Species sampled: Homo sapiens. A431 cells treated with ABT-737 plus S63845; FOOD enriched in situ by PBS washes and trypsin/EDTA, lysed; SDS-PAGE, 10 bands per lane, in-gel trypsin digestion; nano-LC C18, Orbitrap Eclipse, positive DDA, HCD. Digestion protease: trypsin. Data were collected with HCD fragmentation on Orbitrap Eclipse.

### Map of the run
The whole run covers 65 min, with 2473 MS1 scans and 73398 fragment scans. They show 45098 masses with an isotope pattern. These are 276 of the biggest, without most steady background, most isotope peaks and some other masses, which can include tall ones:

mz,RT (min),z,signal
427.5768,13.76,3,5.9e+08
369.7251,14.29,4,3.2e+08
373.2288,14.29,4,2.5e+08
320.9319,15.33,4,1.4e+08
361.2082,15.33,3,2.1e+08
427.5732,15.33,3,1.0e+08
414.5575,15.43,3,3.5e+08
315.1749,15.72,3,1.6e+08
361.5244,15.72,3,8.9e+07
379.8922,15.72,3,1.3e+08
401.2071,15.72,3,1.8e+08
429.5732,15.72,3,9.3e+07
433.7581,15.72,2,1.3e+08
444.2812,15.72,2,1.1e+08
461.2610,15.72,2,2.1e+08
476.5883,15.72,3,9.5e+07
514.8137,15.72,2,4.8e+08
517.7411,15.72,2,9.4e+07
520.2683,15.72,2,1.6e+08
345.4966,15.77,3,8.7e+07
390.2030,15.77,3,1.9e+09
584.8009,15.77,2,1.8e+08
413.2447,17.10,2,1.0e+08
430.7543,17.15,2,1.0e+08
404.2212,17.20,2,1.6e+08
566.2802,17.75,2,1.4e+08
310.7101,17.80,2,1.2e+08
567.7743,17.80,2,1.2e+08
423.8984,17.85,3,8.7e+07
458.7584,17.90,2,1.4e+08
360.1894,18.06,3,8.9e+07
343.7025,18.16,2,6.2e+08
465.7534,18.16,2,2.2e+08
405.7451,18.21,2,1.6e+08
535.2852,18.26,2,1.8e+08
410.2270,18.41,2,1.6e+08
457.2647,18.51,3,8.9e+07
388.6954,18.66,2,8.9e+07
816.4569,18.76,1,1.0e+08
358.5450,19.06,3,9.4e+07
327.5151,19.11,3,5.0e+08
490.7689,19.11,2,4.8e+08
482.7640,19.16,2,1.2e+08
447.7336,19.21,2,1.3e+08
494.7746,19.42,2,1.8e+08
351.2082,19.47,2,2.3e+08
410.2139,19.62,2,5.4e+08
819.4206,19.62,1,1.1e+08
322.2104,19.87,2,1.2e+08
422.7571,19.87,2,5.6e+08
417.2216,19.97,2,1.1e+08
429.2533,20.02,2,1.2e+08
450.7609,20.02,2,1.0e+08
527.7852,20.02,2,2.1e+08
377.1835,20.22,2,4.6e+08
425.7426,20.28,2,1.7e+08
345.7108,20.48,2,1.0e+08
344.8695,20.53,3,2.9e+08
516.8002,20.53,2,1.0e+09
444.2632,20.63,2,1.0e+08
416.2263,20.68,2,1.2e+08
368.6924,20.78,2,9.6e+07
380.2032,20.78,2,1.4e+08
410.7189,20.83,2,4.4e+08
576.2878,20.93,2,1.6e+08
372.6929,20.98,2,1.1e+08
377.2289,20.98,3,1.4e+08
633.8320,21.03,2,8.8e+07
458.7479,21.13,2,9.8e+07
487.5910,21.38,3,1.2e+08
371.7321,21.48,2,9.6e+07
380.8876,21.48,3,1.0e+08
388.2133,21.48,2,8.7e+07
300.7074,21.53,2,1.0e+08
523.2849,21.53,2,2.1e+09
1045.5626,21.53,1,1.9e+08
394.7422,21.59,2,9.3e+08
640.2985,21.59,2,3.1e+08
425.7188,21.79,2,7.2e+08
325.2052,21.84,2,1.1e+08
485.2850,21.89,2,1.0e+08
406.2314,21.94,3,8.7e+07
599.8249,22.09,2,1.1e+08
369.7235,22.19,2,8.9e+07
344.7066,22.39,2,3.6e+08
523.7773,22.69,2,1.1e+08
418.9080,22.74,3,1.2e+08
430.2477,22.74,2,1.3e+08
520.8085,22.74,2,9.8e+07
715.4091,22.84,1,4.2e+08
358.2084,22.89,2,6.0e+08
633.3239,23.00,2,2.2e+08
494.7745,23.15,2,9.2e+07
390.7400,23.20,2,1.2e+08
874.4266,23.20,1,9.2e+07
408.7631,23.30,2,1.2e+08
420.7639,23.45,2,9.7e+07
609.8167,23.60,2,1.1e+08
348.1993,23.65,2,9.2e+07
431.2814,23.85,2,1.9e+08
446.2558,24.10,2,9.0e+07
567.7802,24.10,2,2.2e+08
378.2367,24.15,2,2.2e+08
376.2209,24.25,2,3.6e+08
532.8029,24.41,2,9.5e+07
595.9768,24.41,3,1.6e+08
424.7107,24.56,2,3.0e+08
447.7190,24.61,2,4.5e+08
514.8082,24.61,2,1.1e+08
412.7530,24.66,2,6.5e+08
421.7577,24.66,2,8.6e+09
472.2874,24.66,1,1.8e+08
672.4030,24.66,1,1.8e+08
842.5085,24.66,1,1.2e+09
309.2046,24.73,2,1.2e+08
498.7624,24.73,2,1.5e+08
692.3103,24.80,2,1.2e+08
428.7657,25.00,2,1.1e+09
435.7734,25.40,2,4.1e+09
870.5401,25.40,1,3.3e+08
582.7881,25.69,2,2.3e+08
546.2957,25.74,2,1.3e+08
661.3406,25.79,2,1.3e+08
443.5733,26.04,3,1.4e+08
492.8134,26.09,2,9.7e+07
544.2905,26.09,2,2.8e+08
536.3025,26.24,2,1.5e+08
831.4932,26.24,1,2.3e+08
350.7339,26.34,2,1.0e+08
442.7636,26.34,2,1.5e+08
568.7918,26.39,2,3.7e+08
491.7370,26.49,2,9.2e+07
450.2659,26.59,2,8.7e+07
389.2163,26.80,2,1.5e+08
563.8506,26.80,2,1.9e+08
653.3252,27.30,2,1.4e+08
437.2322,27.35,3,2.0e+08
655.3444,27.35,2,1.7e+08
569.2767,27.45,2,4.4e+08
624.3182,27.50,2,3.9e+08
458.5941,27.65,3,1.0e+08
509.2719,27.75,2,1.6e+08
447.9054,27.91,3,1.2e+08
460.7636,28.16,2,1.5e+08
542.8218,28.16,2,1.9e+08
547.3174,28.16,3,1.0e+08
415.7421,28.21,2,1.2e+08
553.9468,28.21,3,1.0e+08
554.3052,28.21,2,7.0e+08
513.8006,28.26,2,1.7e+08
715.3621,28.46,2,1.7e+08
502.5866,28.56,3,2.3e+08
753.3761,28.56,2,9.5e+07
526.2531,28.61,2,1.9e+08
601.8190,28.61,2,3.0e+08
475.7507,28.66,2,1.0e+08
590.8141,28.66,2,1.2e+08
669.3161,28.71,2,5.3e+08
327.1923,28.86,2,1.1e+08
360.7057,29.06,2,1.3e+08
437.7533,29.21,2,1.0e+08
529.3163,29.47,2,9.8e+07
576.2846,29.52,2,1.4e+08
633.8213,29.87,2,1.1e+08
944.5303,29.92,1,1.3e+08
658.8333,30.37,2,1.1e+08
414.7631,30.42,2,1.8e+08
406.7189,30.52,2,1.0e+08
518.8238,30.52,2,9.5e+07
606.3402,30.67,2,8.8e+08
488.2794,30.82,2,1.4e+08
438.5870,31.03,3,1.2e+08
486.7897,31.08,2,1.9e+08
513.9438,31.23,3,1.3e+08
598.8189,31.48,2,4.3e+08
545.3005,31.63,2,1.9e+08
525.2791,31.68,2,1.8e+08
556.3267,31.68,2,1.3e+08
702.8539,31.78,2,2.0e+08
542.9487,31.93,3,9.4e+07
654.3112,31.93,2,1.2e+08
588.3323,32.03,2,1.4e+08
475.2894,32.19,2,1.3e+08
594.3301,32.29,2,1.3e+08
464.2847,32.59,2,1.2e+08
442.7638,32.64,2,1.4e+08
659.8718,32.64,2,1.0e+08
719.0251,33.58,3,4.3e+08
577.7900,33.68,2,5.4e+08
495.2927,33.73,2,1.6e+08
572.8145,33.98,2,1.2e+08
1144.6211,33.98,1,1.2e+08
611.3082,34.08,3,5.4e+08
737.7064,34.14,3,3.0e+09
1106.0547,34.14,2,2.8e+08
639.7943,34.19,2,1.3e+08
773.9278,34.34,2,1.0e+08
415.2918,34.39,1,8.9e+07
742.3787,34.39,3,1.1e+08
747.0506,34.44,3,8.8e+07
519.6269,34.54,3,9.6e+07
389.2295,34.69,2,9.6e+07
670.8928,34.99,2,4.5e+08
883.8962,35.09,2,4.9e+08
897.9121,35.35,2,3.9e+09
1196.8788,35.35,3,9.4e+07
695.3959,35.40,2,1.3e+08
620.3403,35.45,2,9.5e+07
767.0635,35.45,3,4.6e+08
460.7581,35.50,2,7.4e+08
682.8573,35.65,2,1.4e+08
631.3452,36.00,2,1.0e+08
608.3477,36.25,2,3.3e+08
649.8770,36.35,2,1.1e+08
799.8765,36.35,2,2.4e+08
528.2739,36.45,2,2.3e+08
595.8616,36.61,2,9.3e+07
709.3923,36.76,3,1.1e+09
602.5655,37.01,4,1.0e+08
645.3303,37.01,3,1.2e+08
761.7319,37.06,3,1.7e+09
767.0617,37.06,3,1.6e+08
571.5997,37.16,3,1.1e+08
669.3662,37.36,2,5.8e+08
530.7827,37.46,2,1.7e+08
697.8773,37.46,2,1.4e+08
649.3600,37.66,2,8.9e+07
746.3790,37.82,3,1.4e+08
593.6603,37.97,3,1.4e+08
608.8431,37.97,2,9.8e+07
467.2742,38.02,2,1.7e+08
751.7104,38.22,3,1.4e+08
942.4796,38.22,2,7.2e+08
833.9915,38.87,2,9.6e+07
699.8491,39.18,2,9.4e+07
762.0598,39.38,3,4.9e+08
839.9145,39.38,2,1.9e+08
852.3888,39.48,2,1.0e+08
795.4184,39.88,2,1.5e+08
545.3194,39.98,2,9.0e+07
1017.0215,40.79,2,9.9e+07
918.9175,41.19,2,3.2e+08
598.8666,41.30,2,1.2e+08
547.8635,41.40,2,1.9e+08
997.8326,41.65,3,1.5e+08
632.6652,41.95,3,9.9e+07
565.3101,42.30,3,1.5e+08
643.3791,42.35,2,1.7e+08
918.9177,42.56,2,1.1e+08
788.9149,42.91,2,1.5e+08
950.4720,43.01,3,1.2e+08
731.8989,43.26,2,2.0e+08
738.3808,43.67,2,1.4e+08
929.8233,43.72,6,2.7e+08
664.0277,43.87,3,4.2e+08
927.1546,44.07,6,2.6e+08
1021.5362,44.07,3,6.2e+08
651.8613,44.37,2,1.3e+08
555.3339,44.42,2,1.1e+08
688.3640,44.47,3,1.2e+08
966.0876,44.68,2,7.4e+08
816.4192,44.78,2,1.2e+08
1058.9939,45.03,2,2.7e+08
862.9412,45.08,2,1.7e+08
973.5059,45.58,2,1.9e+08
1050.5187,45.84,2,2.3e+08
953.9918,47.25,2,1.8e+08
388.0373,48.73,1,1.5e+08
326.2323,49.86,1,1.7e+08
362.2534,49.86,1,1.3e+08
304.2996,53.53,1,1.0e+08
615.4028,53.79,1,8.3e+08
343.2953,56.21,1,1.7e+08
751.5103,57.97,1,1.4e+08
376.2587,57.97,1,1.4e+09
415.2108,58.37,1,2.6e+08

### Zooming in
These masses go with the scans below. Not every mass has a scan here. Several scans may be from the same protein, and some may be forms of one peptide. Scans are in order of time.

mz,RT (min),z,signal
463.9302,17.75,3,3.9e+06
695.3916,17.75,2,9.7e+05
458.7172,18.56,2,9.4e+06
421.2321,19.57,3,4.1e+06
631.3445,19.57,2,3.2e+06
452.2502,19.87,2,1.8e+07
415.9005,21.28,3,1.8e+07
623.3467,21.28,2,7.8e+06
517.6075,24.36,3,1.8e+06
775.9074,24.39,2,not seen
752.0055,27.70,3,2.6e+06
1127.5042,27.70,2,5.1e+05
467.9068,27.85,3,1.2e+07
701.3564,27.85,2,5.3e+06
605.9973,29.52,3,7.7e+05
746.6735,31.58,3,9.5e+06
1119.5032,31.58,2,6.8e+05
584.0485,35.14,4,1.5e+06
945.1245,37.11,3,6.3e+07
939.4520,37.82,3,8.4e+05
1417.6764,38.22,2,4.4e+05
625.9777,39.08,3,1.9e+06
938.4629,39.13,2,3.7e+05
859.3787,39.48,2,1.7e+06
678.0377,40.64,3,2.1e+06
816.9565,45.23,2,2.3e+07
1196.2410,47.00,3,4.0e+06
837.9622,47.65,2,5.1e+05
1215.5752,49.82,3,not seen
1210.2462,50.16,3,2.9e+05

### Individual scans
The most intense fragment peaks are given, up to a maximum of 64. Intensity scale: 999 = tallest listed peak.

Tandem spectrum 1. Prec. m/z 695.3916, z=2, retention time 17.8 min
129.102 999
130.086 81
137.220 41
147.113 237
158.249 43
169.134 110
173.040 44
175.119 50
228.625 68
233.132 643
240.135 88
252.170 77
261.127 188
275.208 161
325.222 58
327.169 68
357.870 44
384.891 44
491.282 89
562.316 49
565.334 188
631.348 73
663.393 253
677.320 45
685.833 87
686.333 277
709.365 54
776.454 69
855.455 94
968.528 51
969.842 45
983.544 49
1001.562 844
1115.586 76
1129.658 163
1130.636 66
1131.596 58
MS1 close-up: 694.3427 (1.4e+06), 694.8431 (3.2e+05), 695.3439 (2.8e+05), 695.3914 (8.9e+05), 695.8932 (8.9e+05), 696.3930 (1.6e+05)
Candidate: M[Oxidation]IKPQTLASEKK
Estimated confidence: secure
Source protein: Peroxiredoxin-like 2A (PRXL2A, Q9BRX8)
Ion assignments:
129.102,y1-H2O+
130.086,y1-NH3+
147.113,y1+
233.132,a2+
261.127,b2+
275.208,y2+
325.222,b3-CH4SO+
327.169,internal PQT
491.282,y4+
562.316,y5+
565.334,y10++
663.393,precursor-CH4SO++
776.454,y7+
968.528,b9-H2O+
983.544,y9-H2O+
1001.562,y9+
1115.586,b10+
1129.658,y10+

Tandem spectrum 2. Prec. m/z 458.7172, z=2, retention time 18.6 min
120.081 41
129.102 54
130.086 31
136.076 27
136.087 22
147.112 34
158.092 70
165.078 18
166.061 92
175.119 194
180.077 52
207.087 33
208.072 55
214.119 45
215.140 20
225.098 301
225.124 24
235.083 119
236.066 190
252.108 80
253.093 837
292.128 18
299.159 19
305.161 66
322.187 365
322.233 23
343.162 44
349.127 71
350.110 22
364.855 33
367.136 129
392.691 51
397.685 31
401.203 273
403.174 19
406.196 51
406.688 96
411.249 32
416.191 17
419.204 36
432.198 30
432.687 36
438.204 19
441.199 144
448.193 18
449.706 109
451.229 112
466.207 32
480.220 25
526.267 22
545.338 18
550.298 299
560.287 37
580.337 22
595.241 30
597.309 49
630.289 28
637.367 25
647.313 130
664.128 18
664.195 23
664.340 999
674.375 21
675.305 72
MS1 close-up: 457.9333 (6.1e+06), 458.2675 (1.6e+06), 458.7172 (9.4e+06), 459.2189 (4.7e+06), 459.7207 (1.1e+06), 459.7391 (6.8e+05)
Candidate: DHNVEFR
Estimated confidence: secure
Source protein: Large ribosomal subunit protein uL22m (MRPL22, Q9NWU5)
Ion assignments:
120.081,imm(F)
158.092,y1-NH3+
175.119,y1+
214.119,internal NV
225.098,a2+
235.083,b2-H2O+
252.108,internal HN
253.093,b2+
305.161,y2-NH3+
322.187,y2+
343.162,internal NVE
349.127,b3-H2O+
350.110,b3-NH3+
367.136,b3+
392.691,y6-NH3++
401.203,y6++
448.193,b4-H2O+
449.706,precursor-H2O++
451.229,y3+
466.207,b4+
480.220,internal HNVE
550.298,y4+
595.241,b5+
647.313,y5-NH3+
664.340,y5+

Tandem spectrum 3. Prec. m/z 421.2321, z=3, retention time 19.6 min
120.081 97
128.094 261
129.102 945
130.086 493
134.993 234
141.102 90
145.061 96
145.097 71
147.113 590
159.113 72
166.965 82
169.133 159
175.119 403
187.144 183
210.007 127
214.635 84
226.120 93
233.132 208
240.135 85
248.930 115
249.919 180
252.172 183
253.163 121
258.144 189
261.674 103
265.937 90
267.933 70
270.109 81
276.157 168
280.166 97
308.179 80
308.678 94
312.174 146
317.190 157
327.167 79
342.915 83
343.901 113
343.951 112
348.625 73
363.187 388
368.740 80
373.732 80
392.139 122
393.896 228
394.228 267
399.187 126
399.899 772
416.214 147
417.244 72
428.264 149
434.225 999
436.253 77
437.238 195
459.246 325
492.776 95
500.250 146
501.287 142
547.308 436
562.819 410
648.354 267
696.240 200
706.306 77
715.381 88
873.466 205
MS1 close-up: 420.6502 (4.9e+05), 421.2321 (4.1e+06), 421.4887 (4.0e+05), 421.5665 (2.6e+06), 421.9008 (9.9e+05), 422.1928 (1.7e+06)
Against scan 1, the neutral mass is about 128.09 Da lighter. Shared peaks include that scan's y1+. Shifted by that mass, divided by the ion's charge: scan 1's y4+ to 363.187 (y3+ here), y5+ to 434.225 (y4+ here), y7+ to 648.354 (y6+ here), y9+ to 873.466 (y8+ here), y10++ to 501.287 (y9++ here).
Candidate: M[Oxidation]IKPQTLASEK
Estimated confidence: secure
Source protein: Peroxiredoxin-like 2A (PRXL2A, Q9BRX8)
Ion assignments:
129.102,y1-H2O+
130.086,y1-NH3+
147.113,y1+
233.132,a2+
258.144,y2-H2O+
276.157,y2+
327.167,internal PQT
363.187,y3+
399.899,precursor-CH4SO+++
416.214,y4-H2O+
434.225,y4+
437.238,y8++
492.776,y9-NH3++
501.287,y9++
547.308,y5+
648.354,y6+
715.381,b6+
873.466,y8+

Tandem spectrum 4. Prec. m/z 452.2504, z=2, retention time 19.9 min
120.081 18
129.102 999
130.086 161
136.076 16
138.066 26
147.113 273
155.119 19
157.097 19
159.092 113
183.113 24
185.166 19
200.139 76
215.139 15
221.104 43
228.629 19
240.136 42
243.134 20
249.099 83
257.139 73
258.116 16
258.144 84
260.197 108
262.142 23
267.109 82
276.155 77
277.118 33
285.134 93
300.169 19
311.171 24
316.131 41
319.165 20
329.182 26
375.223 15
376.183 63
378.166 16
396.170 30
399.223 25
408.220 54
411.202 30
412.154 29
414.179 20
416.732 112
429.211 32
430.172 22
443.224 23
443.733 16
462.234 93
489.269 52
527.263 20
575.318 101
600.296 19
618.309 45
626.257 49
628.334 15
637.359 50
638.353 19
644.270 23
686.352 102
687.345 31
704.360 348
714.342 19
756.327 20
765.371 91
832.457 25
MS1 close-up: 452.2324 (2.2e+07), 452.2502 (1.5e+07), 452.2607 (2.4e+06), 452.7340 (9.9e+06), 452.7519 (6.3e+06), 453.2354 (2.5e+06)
Candidate: AKELWEK
Estimated confidence: secure
Source protein: Peroxiredoxin-like 2A (PRXL2A, Q9BRX8)
Ion assignments:
129.102,y1-H2O+
130.086,y1-NH3+
147.113,y1+
159.092,imm(W)
183.113,b2-NH3+
200.139,b2+
215.139,internal EL-CO
243.134,internal EL
258.144,y2-H2O+
276.155,y2+
300.169,internal LW
311.171,b3-H2O+
316.131,internal WE
329.182,b3+
408.220,y6-NH3++
411.202,internal ELW-H2O
416.732,y6++
429.211,internal ELW
443.733,precursor-NH3++
462.234,y3+
575.318,y4+
686.352,y5-H2O+
704.360,y5+
832.457,y6+
Likely also present: HFELGGDK, 2+, precursor 451.72. Ions: y2+ 262.142, b2+ 285.134, y4+ 376.183, b3+ 414.179, y5+ 489.269, b4+ 527.263, y6+ 618.309, b7+ 756.327

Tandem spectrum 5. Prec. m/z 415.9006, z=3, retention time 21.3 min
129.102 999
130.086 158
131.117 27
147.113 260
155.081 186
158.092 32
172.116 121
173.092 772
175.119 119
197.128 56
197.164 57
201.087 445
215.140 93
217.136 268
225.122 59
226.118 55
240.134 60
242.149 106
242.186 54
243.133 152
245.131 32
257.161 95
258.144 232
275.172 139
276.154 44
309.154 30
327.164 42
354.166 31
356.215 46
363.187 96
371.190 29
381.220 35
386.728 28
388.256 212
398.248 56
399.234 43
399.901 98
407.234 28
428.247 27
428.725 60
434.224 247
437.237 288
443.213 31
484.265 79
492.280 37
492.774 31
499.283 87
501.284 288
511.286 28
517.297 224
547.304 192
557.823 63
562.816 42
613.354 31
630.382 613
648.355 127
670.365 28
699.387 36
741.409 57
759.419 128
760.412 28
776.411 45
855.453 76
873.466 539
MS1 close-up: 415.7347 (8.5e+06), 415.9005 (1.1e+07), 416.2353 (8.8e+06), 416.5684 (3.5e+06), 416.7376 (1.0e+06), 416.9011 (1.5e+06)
Compared with scan 3, the neutral mass is about 15.99 Da lighter. The peaks in common include that scan's y2+, y3+, y4+, y5+, y6+, y8+, y8++ and y9++. Shifted by that mass: scan 3's b6+ to 699.387.
Candidate: MIKPQTLASEK
Estimated confidence: secure
Source protein: Peroxiredoxin-like 2A (PRXL2A, Q9BRX8)
Ion assignments:
129.102,y1-H2O+
130.086,y1-NH3+
147.113,y1+
173.092,y3-H2O++
197.128,internal TL-H2O
215.140,internal TL
217.136,a2+
226.118,internal PQ
242.186,internal IK
245.131,b2+
258.144,y2-H2O+
276.154,y2+
309.154,internal PQT-H2O
327.164,internal PQT
363.187,y3+
428.725,y8-NH3++
434.224,y4+
437.237,y8++
492.280,y9-H2O++
492.774,y9-NH3++
501.284,y9++
511.286,internal PQTLA
547.304,y5+
557.823,y10++
648.355,y6+
699.387,b6+
776.411,y7+
855.453,y8-H2O+
873.466,y8+

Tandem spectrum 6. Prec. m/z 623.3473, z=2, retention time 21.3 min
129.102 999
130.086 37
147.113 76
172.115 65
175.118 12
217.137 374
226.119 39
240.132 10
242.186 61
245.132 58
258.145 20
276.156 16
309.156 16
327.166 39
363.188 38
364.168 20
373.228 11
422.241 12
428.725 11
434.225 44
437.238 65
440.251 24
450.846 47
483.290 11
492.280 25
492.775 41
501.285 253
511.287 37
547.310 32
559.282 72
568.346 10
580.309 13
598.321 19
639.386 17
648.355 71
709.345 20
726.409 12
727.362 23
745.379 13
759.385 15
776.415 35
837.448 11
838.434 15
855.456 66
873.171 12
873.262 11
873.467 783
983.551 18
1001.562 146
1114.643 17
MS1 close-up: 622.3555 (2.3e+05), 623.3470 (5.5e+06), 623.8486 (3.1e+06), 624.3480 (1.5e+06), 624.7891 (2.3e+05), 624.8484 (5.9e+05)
The same neutral mass as scan 5, at another charge and at about the same time. Recurring here: that scan's y3+, y4+, y5+, y6+, y7+, y8+, y8++ and y9++.
Candidate: MIKPQTLASEK
Estimated confidence: secure
Source protein: Peroxiredoxin-like 2A (PRXL2A, Q9BRX8)
Ion assignments:
129.102,y1-H2O+
130.086,y1-NH3+
147.113,y1+
217.137,a2+
226.119,internal PQ
242.186,internal IK
245.132,b2+
258.145,y2-H2O+
276.156,y2+
309.156,internal PQT-H2O
327.166,internal PQT
363.188,y3+
373.228,b3+
428.725,y8-NH3++
434.225,y4+
437.238,y8++
440.251,internal PQTL
492.280,y9-H2O++
492.775,y9-NH3++
501.285,y9++
511.287,internal PQTLA
547.310,y5+
598.321,internal PQTLAS
648.355,y6+
759.385,y7-NH3+
776.415,y7+
855.456,y8-H2O+
873.467,y8+
983.551,y9-H2O+
1001.562,y9+
1114.643,y10+

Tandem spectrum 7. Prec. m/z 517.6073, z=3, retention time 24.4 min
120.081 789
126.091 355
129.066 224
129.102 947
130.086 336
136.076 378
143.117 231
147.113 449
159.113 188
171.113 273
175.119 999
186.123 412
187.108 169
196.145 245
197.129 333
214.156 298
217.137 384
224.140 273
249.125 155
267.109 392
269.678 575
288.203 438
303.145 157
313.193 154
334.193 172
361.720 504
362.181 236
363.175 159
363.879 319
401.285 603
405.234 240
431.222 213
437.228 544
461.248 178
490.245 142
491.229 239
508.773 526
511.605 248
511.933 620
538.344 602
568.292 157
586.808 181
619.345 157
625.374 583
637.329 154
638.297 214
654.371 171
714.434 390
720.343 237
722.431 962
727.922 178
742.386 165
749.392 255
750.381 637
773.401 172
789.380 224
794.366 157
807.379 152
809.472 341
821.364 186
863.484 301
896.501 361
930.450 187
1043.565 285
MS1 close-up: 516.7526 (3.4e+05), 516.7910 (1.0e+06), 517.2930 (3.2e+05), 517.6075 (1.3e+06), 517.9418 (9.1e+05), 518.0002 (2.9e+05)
Candidate: QLHEFSSPSHLLR
Estimated confidence: secure
Source protein: Tumor protein 63 (TP63, Q9H3D4)
Ion assignments:
120.081,imm(F)
175.119,y1+
214.156,a2+
224.140,b2-H2O+
267.109,internal HE
269.678,y4++
288.203,y2+
313.193,y5++
361.720,y6++
362.181,b3-NH3+
401.285,y3+
405.234,y7++
437.228,y11+++
490.245,b4-H2O+
491.229,b4-NH3+
511.605,precursor-H2O+++
511.933,precursor-NH3+++
538.344,y4+
586.808,y10++
625.374,y5+
638.297,b5-NH3+
722.431,y6+
809.472,y7+
896.501,y8+
1043.565,y9+

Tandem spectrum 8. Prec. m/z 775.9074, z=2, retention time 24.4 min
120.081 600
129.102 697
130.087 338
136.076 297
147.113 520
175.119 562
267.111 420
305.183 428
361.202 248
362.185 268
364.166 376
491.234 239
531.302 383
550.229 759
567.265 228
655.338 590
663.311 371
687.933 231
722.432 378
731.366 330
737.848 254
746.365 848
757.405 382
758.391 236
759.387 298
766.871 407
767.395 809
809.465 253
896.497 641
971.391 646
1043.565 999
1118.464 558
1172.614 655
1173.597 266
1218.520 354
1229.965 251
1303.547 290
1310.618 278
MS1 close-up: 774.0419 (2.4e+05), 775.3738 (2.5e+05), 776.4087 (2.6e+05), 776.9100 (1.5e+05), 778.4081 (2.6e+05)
The same neutral mass as scan 7, at another charge and at about the same time. Shared peaks include scan 7's y1+, y6+, y7+, y8+ and y9+.
Candidate: QLHEFSSPSHLLR
Estimated confidence: secure
Source protein: Tumor protein 63 (TP63, Q9H3D4)
Ion assignments:
120.081,imm(F)
175.119,y1+
361.202,b3-H2O+
362.185,b3-NH3+
655.338,y11++
722.432,y6+
767.395,precursor-NH3++
809.465,y7+
896.497,y8+
1043.565,y9+
1172.614,y10+

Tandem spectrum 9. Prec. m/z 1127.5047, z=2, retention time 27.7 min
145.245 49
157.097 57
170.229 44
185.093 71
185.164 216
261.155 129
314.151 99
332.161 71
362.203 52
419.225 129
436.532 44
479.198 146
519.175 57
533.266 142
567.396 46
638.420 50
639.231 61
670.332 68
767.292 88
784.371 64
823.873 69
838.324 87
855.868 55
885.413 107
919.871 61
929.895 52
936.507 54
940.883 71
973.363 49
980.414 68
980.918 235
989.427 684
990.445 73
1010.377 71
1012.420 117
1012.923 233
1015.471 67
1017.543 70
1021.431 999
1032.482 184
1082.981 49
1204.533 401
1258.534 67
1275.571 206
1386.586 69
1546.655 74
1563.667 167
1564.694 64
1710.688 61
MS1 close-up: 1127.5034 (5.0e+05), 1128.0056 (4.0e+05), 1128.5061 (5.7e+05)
Candidate: VIPSFM[Oxidation]C[Carbamidomethyl]QAGDFTNHNGTGGK
Estimated confidence: secure
Source protein: Peptidyl-prolyl cis-trans isomerase F, mitochondrial (PPIF, P30405)
Ion assignments:
157.097,internal PS-CO
185.093,internal PS
185.164,a2+
261.155,y3+
314.151,internal PSF-H2O
332.161,internal PSF
362.203,y4+
419.225,y5+
479.198,internal PSFM[Oxidation]
533.266,y6+
670.332,y7+
784.371,y8+
855.868,y16++
885.413,y9+
989.427,y19-CH4SO++
1012.420,y19-H2O++
1012.923,y19-NH3++
1015.471,y10-NH3+
1021.431,y19++
1032.482,y10+
1204.533,y12+
1258.534,y13-NH3+
1275.571,y13+
1386.586,y14-NH3+
1546.655,y15-NH3+
1563.667,y15+
1710.688,y16+

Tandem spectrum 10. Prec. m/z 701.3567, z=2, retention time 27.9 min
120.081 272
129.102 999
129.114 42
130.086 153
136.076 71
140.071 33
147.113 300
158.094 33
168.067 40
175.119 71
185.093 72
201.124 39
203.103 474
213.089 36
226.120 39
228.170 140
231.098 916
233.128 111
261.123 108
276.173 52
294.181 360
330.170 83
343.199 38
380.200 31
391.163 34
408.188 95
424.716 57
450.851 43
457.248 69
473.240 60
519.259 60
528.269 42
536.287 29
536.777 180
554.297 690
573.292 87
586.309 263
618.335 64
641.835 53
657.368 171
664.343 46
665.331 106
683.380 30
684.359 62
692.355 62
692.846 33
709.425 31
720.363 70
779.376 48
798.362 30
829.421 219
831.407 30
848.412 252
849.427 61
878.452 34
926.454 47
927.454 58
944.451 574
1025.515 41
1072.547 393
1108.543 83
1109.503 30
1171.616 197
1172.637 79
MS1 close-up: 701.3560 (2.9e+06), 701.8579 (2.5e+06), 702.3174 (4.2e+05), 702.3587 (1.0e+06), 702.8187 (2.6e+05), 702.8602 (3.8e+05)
Candidate: TEVKDFQPYFK
Estimated confidence: secure
Source protein: Peroxiredoxin-like 2A (PRXL2A, Q9BRX8)
Ion assignments:
120.081,imm(F)
129.102,y1-H2O+
130.086,y1-NH3+
136.076,imm(Y)
147.113,y1+
203.103,a2+
213.089,b2-H2O+
226.120,internal QP
228.170,internal VK
231.098,b2+
233.128,internal PY-CO
261.123,internal PY
276.173,y2-H2O+
294.181,y2+
330.170,b3+
343.199,internal VKD
391.163,internal DFQ
424.716,b7++
457.248,y3+
473.240,b8++
519.259,internal KDFQ
528.269,y8-NH3++
536.287,y4-H2O+
536.777,y8++
554.297,y4+
573.292,b5+
586.309,y9++
641.835,y10-H2O++
665.331,y5-NH3+
692.355,precursor-H2O++
692.846,precursor-NH3++
720.363,b6+
829.421,y6+
848.412,b7+
926.454,y7-H2O+
927.454,b8-H2O+
944.451,y7+
1072.547,y8+
1108.543,b9+
1171.616,y9+

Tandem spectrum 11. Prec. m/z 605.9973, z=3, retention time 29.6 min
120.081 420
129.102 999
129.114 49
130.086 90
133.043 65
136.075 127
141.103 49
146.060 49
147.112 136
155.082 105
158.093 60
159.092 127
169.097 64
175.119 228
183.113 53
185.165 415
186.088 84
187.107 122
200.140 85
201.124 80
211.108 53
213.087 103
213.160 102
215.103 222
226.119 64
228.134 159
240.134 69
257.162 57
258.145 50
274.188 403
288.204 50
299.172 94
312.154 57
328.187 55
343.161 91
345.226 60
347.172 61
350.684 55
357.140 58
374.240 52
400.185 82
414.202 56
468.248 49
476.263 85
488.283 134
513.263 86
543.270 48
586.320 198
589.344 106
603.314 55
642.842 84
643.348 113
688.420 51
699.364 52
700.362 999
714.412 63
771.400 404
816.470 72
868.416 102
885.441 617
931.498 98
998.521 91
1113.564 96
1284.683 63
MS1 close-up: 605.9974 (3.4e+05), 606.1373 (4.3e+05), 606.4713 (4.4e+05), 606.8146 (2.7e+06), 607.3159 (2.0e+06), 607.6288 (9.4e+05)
Candidate: AKELWEKN[Deamidated]GAVIMAVR
Estimated confidence: probable
Source protein: Peroxiredoxin-like 2A (PRXL2A, Q9BRX8)
Ion assignments:
129.114,imm(R)
158.093,y1-NH3+
159.092,imm(W)
175.119,y1+
183.113,b2-NH3+
200.140,b2+
257.162,y2-NH3+
274.188,y2+
312.154,b3-NH3+
345.226,y3+
476.263,y4+
586.320,y11-NH3++
589.344,y5+
688.420,y6+
816.470,y8+
931.498,y9+

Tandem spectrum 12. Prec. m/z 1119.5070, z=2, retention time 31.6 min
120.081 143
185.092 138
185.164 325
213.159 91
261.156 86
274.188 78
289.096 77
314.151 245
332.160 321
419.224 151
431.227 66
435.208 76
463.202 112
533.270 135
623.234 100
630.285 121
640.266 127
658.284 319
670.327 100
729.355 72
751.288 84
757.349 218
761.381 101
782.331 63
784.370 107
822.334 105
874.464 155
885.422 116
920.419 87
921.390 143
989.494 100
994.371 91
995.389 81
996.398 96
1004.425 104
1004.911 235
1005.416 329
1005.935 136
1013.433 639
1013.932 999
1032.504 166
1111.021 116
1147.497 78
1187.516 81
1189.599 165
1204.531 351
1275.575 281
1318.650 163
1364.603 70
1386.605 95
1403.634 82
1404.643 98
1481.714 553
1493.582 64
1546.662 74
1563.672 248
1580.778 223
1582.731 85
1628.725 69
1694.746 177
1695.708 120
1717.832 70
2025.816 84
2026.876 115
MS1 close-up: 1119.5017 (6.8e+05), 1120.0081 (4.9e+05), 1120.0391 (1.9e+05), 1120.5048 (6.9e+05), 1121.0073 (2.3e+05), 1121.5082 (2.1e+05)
Compared with scan 9, this peptide measures about 16.00 Da lighter. Recurring here: scan 9's y6+, y7+, y8+, y9+, y10+, y12+, y13+ and y15+. Moved by the same mass, divided by the ion's charge: scan 9's y19++ to 1013.433.
Candidate: VIPSFMC[Carbamidomethyl]QAGDFTNHNGTGGK
Estimated confidence: secure
Source protein: Peptidyl-prolyl cis-trans isomerase F, mitochondrial (PPIF, P30405)
Ion assignments:
120.081,imm(F)
185.164,a2+
213.159,b2+
261.156,y3+
314.151,internal PSF-H2O
332.160,internal PSF
419.224,y5+
463.202,internal PSFM
533.270,y6+
623.234,internal PSFMC[Carbamidomethyl]
670.327,y7+
751.288,internal PSFMC[Carbamidomethyl]Q
782.331,y15++
784.370,y8+
885.422,y9+
921.390,y17++
1004.425,y19-H2O++
1004.911,y19-NH3++
1005.416,y19-NH3++ M+1
1013.433,y19++
1013.932,y19++ M+1
1032.504,y10+
1147.497,y11+
1187.516,y12-NH3+
1204.531,y12+
1275.575,y13+
1386.605,y14-NH3+
1403.634,y14+
1404.643,y14+ M+1
1546.662,y15-NH3+
1563.672,y15+
2025.816,y19+
Likely also present: EVYEHVYETVDISSSPEVR, 2+, precursor 1119.53. Ions: y2+ 274.188, b5+ 658.284, b6+ 757.349, y7+ 761.381, y8+ 874.464, b7+ 920.419, y9+ 989.494, y12+ 1318.650, b11+ 1364.603, y13+ 1481.714, y14+ 1580.778, y15+ 1717.832

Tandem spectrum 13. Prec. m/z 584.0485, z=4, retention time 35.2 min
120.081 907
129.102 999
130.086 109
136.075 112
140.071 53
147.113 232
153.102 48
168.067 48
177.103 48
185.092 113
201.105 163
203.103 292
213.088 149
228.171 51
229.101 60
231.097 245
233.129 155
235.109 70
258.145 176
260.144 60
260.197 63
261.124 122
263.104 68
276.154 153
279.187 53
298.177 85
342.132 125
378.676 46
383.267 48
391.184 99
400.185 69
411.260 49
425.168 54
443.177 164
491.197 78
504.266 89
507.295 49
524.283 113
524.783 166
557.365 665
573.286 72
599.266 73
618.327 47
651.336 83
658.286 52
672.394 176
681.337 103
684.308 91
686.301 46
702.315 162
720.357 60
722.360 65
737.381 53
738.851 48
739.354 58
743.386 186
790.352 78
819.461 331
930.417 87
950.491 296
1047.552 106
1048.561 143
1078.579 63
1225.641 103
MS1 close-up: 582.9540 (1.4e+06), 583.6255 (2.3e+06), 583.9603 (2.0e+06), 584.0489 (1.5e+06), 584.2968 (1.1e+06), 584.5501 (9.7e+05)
Against scan 10, the neutral mass is about 931.47 Da heavier. The peaks in common include that scan's b2+, b5+, b6+ and y1+. Shifted by that mass: that scan's y2+ to 1225.641 (y10+ here).
Candidate: TEVKDFQPYFKGEIFLDEK
Estimated confidence: secure
Source protein: Peroxiredoxin-like 2A (PRXL2A, Q9BRX8)
Ion assignments:
120.081,imm(F)
129.102,y1-H2O+
130.086,y1-NH3+
136.075,imm(Y)
147.113,y1+
203.103,a2+
213.088,b2-H2O+
231.097,b2+
258.145,y2-H2O+
276.154,y2+
391.184,y3+
504.266,y4+
573.286,b5+
651.336,y5+
720.357,b6+
743.386,y12++
950.491,y8+
1078.579,y9+
1225.641,y10+
Likely also present: MKPDETPMFDPSLLK, 3+, precursor 583.63. Ions: b2+ 260.144, y2+ 260.197, y5+ 557.365, y6+ 672.394, b6+ 702.315, y7+ 819.461, y9+ 1047.552

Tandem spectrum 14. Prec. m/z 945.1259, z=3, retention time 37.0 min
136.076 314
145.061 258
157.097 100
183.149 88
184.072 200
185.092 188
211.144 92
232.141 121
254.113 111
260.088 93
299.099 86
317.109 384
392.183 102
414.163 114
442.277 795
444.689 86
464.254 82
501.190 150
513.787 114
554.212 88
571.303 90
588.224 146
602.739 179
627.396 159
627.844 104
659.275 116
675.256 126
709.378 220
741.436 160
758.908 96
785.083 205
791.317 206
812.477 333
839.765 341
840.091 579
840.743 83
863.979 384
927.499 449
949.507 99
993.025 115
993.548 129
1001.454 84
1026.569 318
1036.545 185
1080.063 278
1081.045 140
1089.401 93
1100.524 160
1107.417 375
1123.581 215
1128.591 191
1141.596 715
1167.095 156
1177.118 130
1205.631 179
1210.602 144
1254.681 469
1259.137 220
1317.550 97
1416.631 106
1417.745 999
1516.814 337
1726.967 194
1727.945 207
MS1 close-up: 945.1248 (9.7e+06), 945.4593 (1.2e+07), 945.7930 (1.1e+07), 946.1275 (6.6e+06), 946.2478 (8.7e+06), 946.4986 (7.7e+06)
Candidate: GSGDPSSSSSSGNPLVYLDVDANGKPLGR
Estimated confidence: secure
Source protein: Peptidyl-prolyl cis-trans isomerase F, mitochondrial (PPIF, P30405)
Ion assignments:
136.076,imm(Y)
145.061,b2+
157.097,internal PS-CO
183.149,internal PL-CO
184.072,b3-H2O+
185.092,internal PS
211.144,internal PL
232.141,y2+
260.088,internal SGD
299.099,b4-H2O+
317.109,b4+
392.183,internal YLD
414.163,b5+
442.277,y4+
464.254,y9++
501.190,b6+
513.787,y10++
571.303,y11++
588.224,b7+
627.396,y6+
627.844,y12++
675.256,b8+
709.378,y13++
741.436,y7+
758.908,y14++
812.477,y8+
863.979,y16++
927.499,y9+
949.507,y18++
993.025,y19++
1026.569,y10+
1036.545,y20++
1080.063,y21++
1089.401,b13-H2O+
1107.417,b13+
1123.581,y22++
1141.596,y11+
1167.095,y23++
1210.602,y24++
1254.681,y12+
1259.137,y25++
1317.550,b15+
1416.631,b16+
1417.745,y13+
1516.814,y14+
1726.967,y16+

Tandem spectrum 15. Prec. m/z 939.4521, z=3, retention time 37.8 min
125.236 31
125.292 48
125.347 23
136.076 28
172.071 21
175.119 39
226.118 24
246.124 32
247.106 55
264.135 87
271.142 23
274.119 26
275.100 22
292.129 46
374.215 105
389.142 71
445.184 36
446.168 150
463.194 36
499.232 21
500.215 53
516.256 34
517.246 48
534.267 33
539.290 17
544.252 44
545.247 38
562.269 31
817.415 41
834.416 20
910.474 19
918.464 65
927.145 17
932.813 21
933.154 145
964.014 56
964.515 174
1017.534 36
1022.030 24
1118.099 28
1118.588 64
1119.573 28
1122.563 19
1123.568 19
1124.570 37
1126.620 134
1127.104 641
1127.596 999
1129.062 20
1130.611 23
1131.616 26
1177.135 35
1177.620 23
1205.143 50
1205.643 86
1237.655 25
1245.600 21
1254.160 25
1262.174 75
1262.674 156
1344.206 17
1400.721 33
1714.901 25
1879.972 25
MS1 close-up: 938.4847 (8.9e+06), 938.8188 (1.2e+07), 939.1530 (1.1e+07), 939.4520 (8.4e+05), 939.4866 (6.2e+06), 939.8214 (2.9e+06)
Candidate: GSGDPSSSSSSGNPLVYLDVDAN[Ammonia-loss]GKPLGR
Estimated confidence: outside chance
Source protein: Peptidyl-prolyl cis-trans isomerase F, mitochondrial (PPIF, P30405), if the peptide is right
Ion assignments:
136.076,imm(Y)
175.119,y1+
910.474,y9+
1124.570,y11+
1237.655,y12+
1400.721,y13+

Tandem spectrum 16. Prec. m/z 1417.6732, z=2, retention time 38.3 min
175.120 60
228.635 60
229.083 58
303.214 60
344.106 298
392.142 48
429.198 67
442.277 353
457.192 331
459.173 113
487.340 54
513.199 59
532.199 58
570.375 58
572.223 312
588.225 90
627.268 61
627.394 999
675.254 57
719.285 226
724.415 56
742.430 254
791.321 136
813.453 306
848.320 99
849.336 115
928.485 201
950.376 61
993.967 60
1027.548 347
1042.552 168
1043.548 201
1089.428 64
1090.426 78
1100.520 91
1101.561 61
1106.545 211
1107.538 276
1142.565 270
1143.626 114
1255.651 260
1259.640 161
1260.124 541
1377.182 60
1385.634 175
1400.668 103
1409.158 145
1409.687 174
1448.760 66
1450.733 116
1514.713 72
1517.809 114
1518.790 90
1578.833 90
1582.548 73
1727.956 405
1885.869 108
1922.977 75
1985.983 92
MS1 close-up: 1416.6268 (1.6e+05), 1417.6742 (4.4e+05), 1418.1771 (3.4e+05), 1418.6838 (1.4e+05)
Relative to scan 14, this peptide measures about 0.98 Da heavier. The peaks in common include that scan's b7+, b8+, y4+ and y6+. Shifted by that mass: that scan's y7+ to 742.430, y8+ to 813.453, y9+ to 928.485, y10+ to 1027.548, y11+ to 1142.565.
Candidate: GSGDPSSSSSSGNPLVYLDVDAN[Deamidated]GKPLGR
Estimated confidence: secure
Source protein: Peptidyl-prolyl cis-trans isomerase F, mitochondrial (PPIF, P30405)
Ion assignments:
175.120,y1+
442.277,y4+
570.375,y5+
588.225,b7+
627.394,y6+
675.254,b8+
742.430,y7+
813.453,y8+
849.336,b10+
928.485,y9+
1027.548,y10+
1089.428,b13-H2O+
1090.426,b13-H2O+ M+1
1142.565,y11+
1255.651,y12+
1259.640,y25++
1409.158,precursor-NH3++
1517.809,y14+
1727.956,y16+

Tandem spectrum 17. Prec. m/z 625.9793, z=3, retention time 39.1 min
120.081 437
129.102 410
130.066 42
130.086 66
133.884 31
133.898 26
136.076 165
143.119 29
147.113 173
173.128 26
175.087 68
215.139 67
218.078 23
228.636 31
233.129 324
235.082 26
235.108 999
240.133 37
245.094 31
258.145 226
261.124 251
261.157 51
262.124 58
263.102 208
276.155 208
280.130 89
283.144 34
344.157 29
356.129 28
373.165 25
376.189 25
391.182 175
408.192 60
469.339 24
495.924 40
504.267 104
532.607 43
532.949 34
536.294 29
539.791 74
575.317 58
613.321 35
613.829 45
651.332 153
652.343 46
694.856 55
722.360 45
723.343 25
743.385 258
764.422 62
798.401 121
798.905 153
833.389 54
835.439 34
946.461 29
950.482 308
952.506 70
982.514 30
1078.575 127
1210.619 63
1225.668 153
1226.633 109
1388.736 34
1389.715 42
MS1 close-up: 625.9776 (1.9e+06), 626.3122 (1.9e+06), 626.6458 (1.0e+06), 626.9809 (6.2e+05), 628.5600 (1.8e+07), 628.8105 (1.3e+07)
Against scan 13, this peptide measures about 457.25 Da lighter. The peaks in common include that scan's y1+, y2+, y3+, y4+, y5+, y8+ and y9+. Shifted by that mass: scan 13's b6+ to 263.102 (b2+ here).
Candidate: DFQPYFKGEIFLDEK
Estimated confidence: secure
Source protein: Peroxiredoxin-like 2A (PRXL2A, Q9BRX8)
Ion assignments:
120.081,imm(F)
129.102,y1-H2O+
130.066,y2-NH3++
130.086,y1-NH3+
136.076,imm(Y)
147.113,y1+
233.129,internal PY-CO
235.108,a2+
245.094,b2-H2O+
258.145,y2-H2O+
261.124,internal PY
261.157,internal IF
263.102,b2+
276.155,y2+
376.189,internal FLD
391.182,y3+
408.192,internal PYF
495.924,y12+++
504.267,y4+
539.791,y9++
613.321,y10++
651.332,y5+
694.856,y11++
764.422,y6+
798.401,y13-H2O++
798.905,y13-NH3++
950.482,y8+
1078.575,y9+

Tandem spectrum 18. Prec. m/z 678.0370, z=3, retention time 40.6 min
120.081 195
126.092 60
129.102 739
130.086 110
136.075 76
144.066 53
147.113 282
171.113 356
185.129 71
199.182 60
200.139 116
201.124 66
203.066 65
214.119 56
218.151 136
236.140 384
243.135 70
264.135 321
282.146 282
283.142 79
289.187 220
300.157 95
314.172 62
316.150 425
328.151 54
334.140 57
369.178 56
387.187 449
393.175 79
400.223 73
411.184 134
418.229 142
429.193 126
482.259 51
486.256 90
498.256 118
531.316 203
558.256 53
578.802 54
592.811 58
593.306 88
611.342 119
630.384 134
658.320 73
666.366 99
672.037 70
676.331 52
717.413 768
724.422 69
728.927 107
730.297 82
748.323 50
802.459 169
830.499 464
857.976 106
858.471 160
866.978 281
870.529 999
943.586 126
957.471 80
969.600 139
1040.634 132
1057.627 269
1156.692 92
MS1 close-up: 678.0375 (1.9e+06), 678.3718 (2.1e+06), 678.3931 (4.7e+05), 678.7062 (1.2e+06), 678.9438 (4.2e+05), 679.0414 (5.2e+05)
Candidate: [Acetyl]-EKEFGDKVNLLSVLEAAK
Estimated confidence: favoured
Alternative assignments: EK[Acetyl]EFGDKVNLLSVLEAAK (outside chance)
The fragments leave the site open.
Source protein: Peroxiredoxin-like 2A (PRXL2A, Q9BRX8)
Ion assignments (first sequence):
120.081,imm(F)
129.102,y1-H2O+
130.086,y1-NH3+
144.066,a1+
147.113,y1+
200.139,y2-H2O+
201.124,y2-NH3+
214.119,internal VN
218.151,y2+
243.135,internal LE
282.146,b2-H2O+
289.187,y3+
300.157,b2+
314.172,internal LEA
334.140,internal EFG
400.223,y4-H2O+
411.184,b3-H2O+
418.229,y4+
429.193,b3+
531.316,y5+
558.256,b4-H2O+
630.384,y6+
672.037,precursor-H2O+++
717.413,y7+
728.927,y14++
730.297,b6-H2O+
748.323,b6+
802.459,y15++
830.499,y8+
857.976,y16-H2O++
858.471,y16-NH3++
866.978,y16++
943.586,y9+
957.471,b8-H2O+
1057.627,y10+
1156.692,y11+

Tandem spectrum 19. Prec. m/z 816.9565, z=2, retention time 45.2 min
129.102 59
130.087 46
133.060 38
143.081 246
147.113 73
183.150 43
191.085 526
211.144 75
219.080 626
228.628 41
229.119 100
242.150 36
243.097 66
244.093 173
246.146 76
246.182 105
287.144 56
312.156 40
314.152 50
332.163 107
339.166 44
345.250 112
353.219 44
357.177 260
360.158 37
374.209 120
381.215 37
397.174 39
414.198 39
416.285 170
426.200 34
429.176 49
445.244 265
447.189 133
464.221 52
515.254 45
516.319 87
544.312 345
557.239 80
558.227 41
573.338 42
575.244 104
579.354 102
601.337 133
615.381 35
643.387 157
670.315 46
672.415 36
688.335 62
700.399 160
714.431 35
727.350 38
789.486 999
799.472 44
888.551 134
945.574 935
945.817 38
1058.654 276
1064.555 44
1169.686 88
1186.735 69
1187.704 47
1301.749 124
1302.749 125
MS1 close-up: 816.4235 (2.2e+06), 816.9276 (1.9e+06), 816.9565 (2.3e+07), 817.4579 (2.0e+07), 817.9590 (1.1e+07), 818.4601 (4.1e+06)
Candidate: SMLDQLGVPLYAVVK
Estimated confidence: secure
Source protein: Peroxiredoxin-like 2A (PRXL2A, Q9BRX8)
Ion assignments:
129.102,y1-H2O+
130.087,y1-NH3+
147.113,y1+
183.150,internal PL-CO
191.085,a2+
211.144,internal PL
219.080,b2+
229.119,internal LD
242.150,internal QL
244.093,internal DQ
246.182,y2+
314.152,b3-H2O+
332.163,b3+
345.250,y3+
357.177,internal LDQ
360.158,internal MLD
374.209,internal PLY
414.198,internal DQLG
416.285,y4+
429.176,b4-H2O+
445.244,internal PLYA
447.189,b4+
544.312,internal PLYAV
557.239,b5-H2O+
558.227,b5-NH3+
575.244,b5+
579.354,y5+
670.315,b6-H2O+
688.335,b6+
727.350,b7-H2O+
789.486,y7+
888.551,y8+
945.574,y9+
1058.654,y10+
1169.686,y11-NH3+
1186.735,y11+
1301.749,y12+
1302.749,y12+ M+1

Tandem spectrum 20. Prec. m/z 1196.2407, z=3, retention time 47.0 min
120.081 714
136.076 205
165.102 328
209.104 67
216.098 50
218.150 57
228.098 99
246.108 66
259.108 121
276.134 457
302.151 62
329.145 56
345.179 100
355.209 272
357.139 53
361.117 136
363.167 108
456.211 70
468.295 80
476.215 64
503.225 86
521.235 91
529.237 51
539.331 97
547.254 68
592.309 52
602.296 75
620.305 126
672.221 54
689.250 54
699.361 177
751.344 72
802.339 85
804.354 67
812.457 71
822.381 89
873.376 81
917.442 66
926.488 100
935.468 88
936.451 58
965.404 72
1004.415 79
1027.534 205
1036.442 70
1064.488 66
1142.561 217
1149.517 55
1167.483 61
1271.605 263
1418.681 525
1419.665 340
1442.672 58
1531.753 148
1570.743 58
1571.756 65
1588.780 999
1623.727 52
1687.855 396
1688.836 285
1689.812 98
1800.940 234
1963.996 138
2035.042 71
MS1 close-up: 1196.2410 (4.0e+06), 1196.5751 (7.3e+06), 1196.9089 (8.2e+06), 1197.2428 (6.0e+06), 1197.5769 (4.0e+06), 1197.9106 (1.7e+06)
Candidate: FQSSAVMALQEAC[Carbamidomethyl]EAYLVGLFEDTNLC[Carbamidomethyl]AIHAK
Estimated confidence: secure
Source protein: Histone H3.1 (H3C1, P68431)
Ion assignments:
120.081,imm(F)
136.076,imm(Y)
209.104,internal HA
216.098,internal QS
218.150,y2+
228.098,internal SSA-H2O
246.108,internal SSA
259.108,b2-NH3+
276.134,b2+
302.151,internal AVM
329.145,internal QEA
345.179,internal SSAV
355.209,y3+
361.117,internal EAC[Carbamidomethyl]
363.167,b3+
468.295,y4+
503.225,b5-H2O+
521.235,b5+
539.331,y5+
592.309,a6+
602.296,b6-H2O+
620.305,b6+
699.361,y6+
751.344,b7+
822.381,b8+
926.488,y8+
935.468,b9+
1027.534,y9+
1142.561,y10+
1271.605,y11+
1418.681,y12+
1531.753,y13+
1571.756,y14-NH3+
1588.780,y14+
1623.727,b15+
1687.855,y15+
1800.940,y16+
1963.996,y17+
2035.042,y18+

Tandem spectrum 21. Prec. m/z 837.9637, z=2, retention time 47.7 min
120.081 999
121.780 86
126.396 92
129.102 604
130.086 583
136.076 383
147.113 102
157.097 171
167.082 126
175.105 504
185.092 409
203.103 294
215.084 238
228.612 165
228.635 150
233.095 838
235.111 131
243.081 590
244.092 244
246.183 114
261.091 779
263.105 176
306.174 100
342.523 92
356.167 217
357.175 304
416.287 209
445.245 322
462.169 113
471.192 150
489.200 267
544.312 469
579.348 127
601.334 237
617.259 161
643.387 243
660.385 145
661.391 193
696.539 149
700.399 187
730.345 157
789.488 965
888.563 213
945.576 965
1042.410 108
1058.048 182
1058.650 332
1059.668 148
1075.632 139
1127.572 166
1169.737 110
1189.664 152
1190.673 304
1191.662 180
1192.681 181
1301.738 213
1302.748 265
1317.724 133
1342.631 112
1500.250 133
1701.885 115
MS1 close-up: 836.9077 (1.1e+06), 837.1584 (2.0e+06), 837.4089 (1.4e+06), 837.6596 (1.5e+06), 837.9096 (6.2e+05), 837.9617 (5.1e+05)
Against scan 19, this peptide measures about 42.01 Da heavier. Shared peaks include scan 19's y2+, y4+, y5+, y7+, y8+, y9+, y10+ and y12+. Shifted by that mass: scan 19's b2+ to 261.091, b4+ to 489.200, b5+ to 617.259, b6+ to 730.345.
Candidate: [Acetyl]-SMLDQLGVPLYAVVK
Estimated confidence: favoured
Source protein: Peroxiredoxin-like 2A (PRXL2A, Q9BRX8), if the peptide is right
Ion assignments:
129.102,y1-H2O+
130.086,y1-NH3+
136.076,imm(Y)
147.113,y1+
157.097,internal GV
233.095,a2+
243.081,b2-H2O+
244.092,internal DQ
246.183,y2+
261.091,b2+
356.167,b3-H2O+
357.175,internal LDQ
416.287,y4+
445.245,internal PLYA
471.192,b4-H2O+
489.200,b4+
544.312,internal PLYAV
579.348,y5+
617.259,b5+
730.345,b6+
789.488,y7+
888.563,y8+
945.576,y9+
1058.650,y10+
1301.738,y12+
1302.748,y12+ M+1

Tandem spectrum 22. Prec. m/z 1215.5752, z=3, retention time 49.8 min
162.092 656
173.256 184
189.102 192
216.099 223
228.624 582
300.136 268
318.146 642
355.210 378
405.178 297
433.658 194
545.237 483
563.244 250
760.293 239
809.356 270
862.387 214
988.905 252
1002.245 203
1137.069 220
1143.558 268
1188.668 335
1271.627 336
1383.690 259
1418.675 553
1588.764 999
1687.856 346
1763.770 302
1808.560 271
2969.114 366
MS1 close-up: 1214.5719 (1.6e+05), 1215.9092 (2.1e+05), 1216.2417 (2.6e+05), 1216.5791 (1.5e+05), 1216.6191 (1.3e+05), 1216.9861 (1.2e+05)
Candidate: [Acetyl]-FQSSAVM[Oxidation]ALQEAC[Carbamidomethyl]EAYLVGLFEDTNLC[Carbamidomethyl]AIHAK
Estimated confidence: uncertain
Source protein: Histone H3.1 (H3C1, P68431), if the peptide is right
Ion assignments:
162.092,a1+
216.099,internal QS
300.136,b2-H2O+
318.146,b2+
355.210,y3+
405.178,b3+
545.237,b5-H2O+
563.244,b5+
809.356,b7+
862.387,b8-H2O+
1271.627,y11+
1418.675,y12+
1588.764,y14+
1687.856,y15+

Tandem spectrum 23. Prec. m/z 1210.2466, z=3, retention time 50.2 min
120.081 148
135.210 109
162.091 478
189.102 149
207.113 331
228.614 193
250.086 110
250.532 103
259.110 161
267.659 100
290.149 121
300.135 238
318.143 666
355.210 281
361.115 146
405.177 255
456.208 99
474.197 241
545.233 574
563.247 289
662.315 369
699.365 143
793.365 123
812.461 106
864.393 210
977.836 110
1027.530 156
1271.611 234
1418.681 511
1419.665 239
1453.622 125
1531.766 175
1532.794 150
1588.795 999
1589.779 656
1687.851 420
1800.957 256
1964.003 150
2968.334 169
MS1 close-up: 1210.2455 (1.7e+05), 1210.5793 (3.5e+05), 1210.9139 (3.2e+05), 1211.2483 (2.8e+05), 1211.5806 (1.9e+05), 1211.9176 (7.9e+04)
Relative to scan 20, the neutral mass is about 42.02 Da heavier. Shared peaks include scan 20's y9+, y11+, y12+, y13+, y14+, y15+, y16+ and y17+. Shifted by that mass: that scan's b2+ to 318.143, b3+ to 405.177, b5+ to 563.247, b6+ to 662.315, b7+ to 793.365.
Candidate: [Acetyl]-FQSSAVMALQEAC[Carbamidomethyl]EAYLVGLFEDTNLC[Carbamidomethyl]AIHAK
Estimated confidence: probable
Source protein: Histone H3.1 (H3C1, P68431)
Ion assignments:
120.081,imm(F)
162.091,a1+
290.149,a2+
300.135,b2-H2O+
318.143,b2+
355.210,y3+
405.177,b3+
474.197,b4-H2O+
545.233,b5-H2O+
563.247,b5+
662.315,b6+
699.365,y6+
793.365,b7+
864.393,b8+
1027.530,y9+
1271.611,y11+
1418.681,y12+
1531.766,y13+
1588.795,y14+
1687.851,y15+
1800.957,y16+
1964.003,y17+

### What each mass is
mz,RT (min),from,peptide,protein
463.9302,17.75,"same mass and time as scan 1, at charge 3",M[Oxidation]IKPQTLASEKK,PRXL2A
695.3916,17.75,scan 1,M[Oxidation]IKPQTLASEKK,PRXL2A
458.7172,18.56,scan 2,DHNVEFR,MRPL22
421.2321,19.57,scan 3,M[Oxidation]IKPQTLASEK,PRXL2A
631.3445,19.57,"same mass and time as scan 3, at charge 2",M[Oxidation]IKPQTLASEK,PRXL2A
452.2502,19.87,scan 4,AKELWEK,PRXL2A
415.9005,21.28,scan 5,MIKPQTLASEK,PRXL2A
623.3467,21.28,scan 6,MIKPQTLASEK,PRXL2A
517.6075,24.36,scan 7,QLHEFSSPSHLLR,TP63
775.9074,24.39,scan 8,QLHEFSSPSHLLR,TP63
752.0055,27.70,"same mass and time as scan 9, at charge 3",VIPSFM[Oxidation]C[Carbamidomethyl]QAGDFTNHNGTGGK,PPIF
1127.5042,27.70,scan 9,VIPSFM[Oxidation]C[Carbamidomethyl]QAGDFTNHNGTGGK,PPIF
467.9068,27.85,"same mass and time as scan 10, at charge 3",TEVKDFQPYFK,PRXL2A
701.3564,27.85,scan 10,TEVKDFQPYFK,PRXL2A
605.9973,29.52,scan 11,AKELWEKN[Deamidated]GAVIMAVR,PRXL2A
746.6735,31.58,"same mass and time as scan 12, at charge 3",VIPSFMC[Carbamidomethyl]QAGDFTNHNGTGGK,PPIF
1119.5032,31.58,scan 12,VIPSFMC[Carbamidomethyl]QAGDFTNHNGTGGK,PPIF
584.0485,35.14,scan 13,TEVKDFQPYFKGEIFLDEK,PRXL2A
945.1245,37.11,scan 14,GSGDPSSSSSSGNPLVYLDVDANGKPLGR,PPIF
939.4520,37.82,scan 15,GSGDPSSSSSSGNPLVYLDVDAN[Ammonia-loss]GKPLGR (only a guess),"PPIF, if the peptide is right"
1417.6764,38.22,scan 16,GSGDPSSSSSSGNPLVYLDVDAN[Deamidated]GKPLGR,PPIF
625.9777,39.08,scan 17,DFQPYFKGEIFLDEK,PRXL2A
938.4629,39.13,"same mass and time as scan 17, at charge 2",DFQPYFKGEIFLDEK,PRXL2A
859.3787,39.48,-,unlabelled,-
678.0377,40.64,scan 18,[Acetyl]-EKEFGDKVNLLSVLEAAK (site uncertain),PRXL2A
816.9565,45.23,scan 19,SMLDQLGVPLYAVVK,PRXL2A
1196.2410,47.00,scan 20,FQSSAVMALQEAC[Carbamidomethyl]EAYLVGLFEDTNLC[Carbamidomethyl]AIHAK,H3C1
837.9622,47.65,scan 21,[Acetyl]-SMLDQLGVPLYAVVK (uncertain),"PRXL2A, if the peptide is right"
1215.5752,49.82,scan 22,[Acetyl]-FQSSAVM[Oxidation]ALQEAC[Carbamidomethyl]EAYLVGLFEDTNLC[Carbamidomethyl]AIHAK (only a guess),"H3C1, if the peptide is right"
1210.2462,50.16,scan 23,[Acetyl]-FQSSAVMALQEAC[Carbamidomethyl]EAYLVGLFEDTNLC[Carbamidomethyl]AIHAK,H3C1

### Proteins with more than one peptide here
- Scans 1, 3, 4, 5, 6, 10, 11, 13, 17, 18 and 19: 9 peptides of Peroxiredoxin-like 2A (PRXL2A, Q9BRX8). These scans cover residues 66-81, 100-114, 119-137 and 200-229 of its 229 residues. Scan 21 may belong here too.
- Scans 9, 12, 14 and 16: 2 peptides of Peptidyl-prolyl cis-trans isomerase F, mitochondrial (PPIF, P30405). These scans cover residues 33-61 and 98-118 of its 207 residues. Scan 15 may belong here too.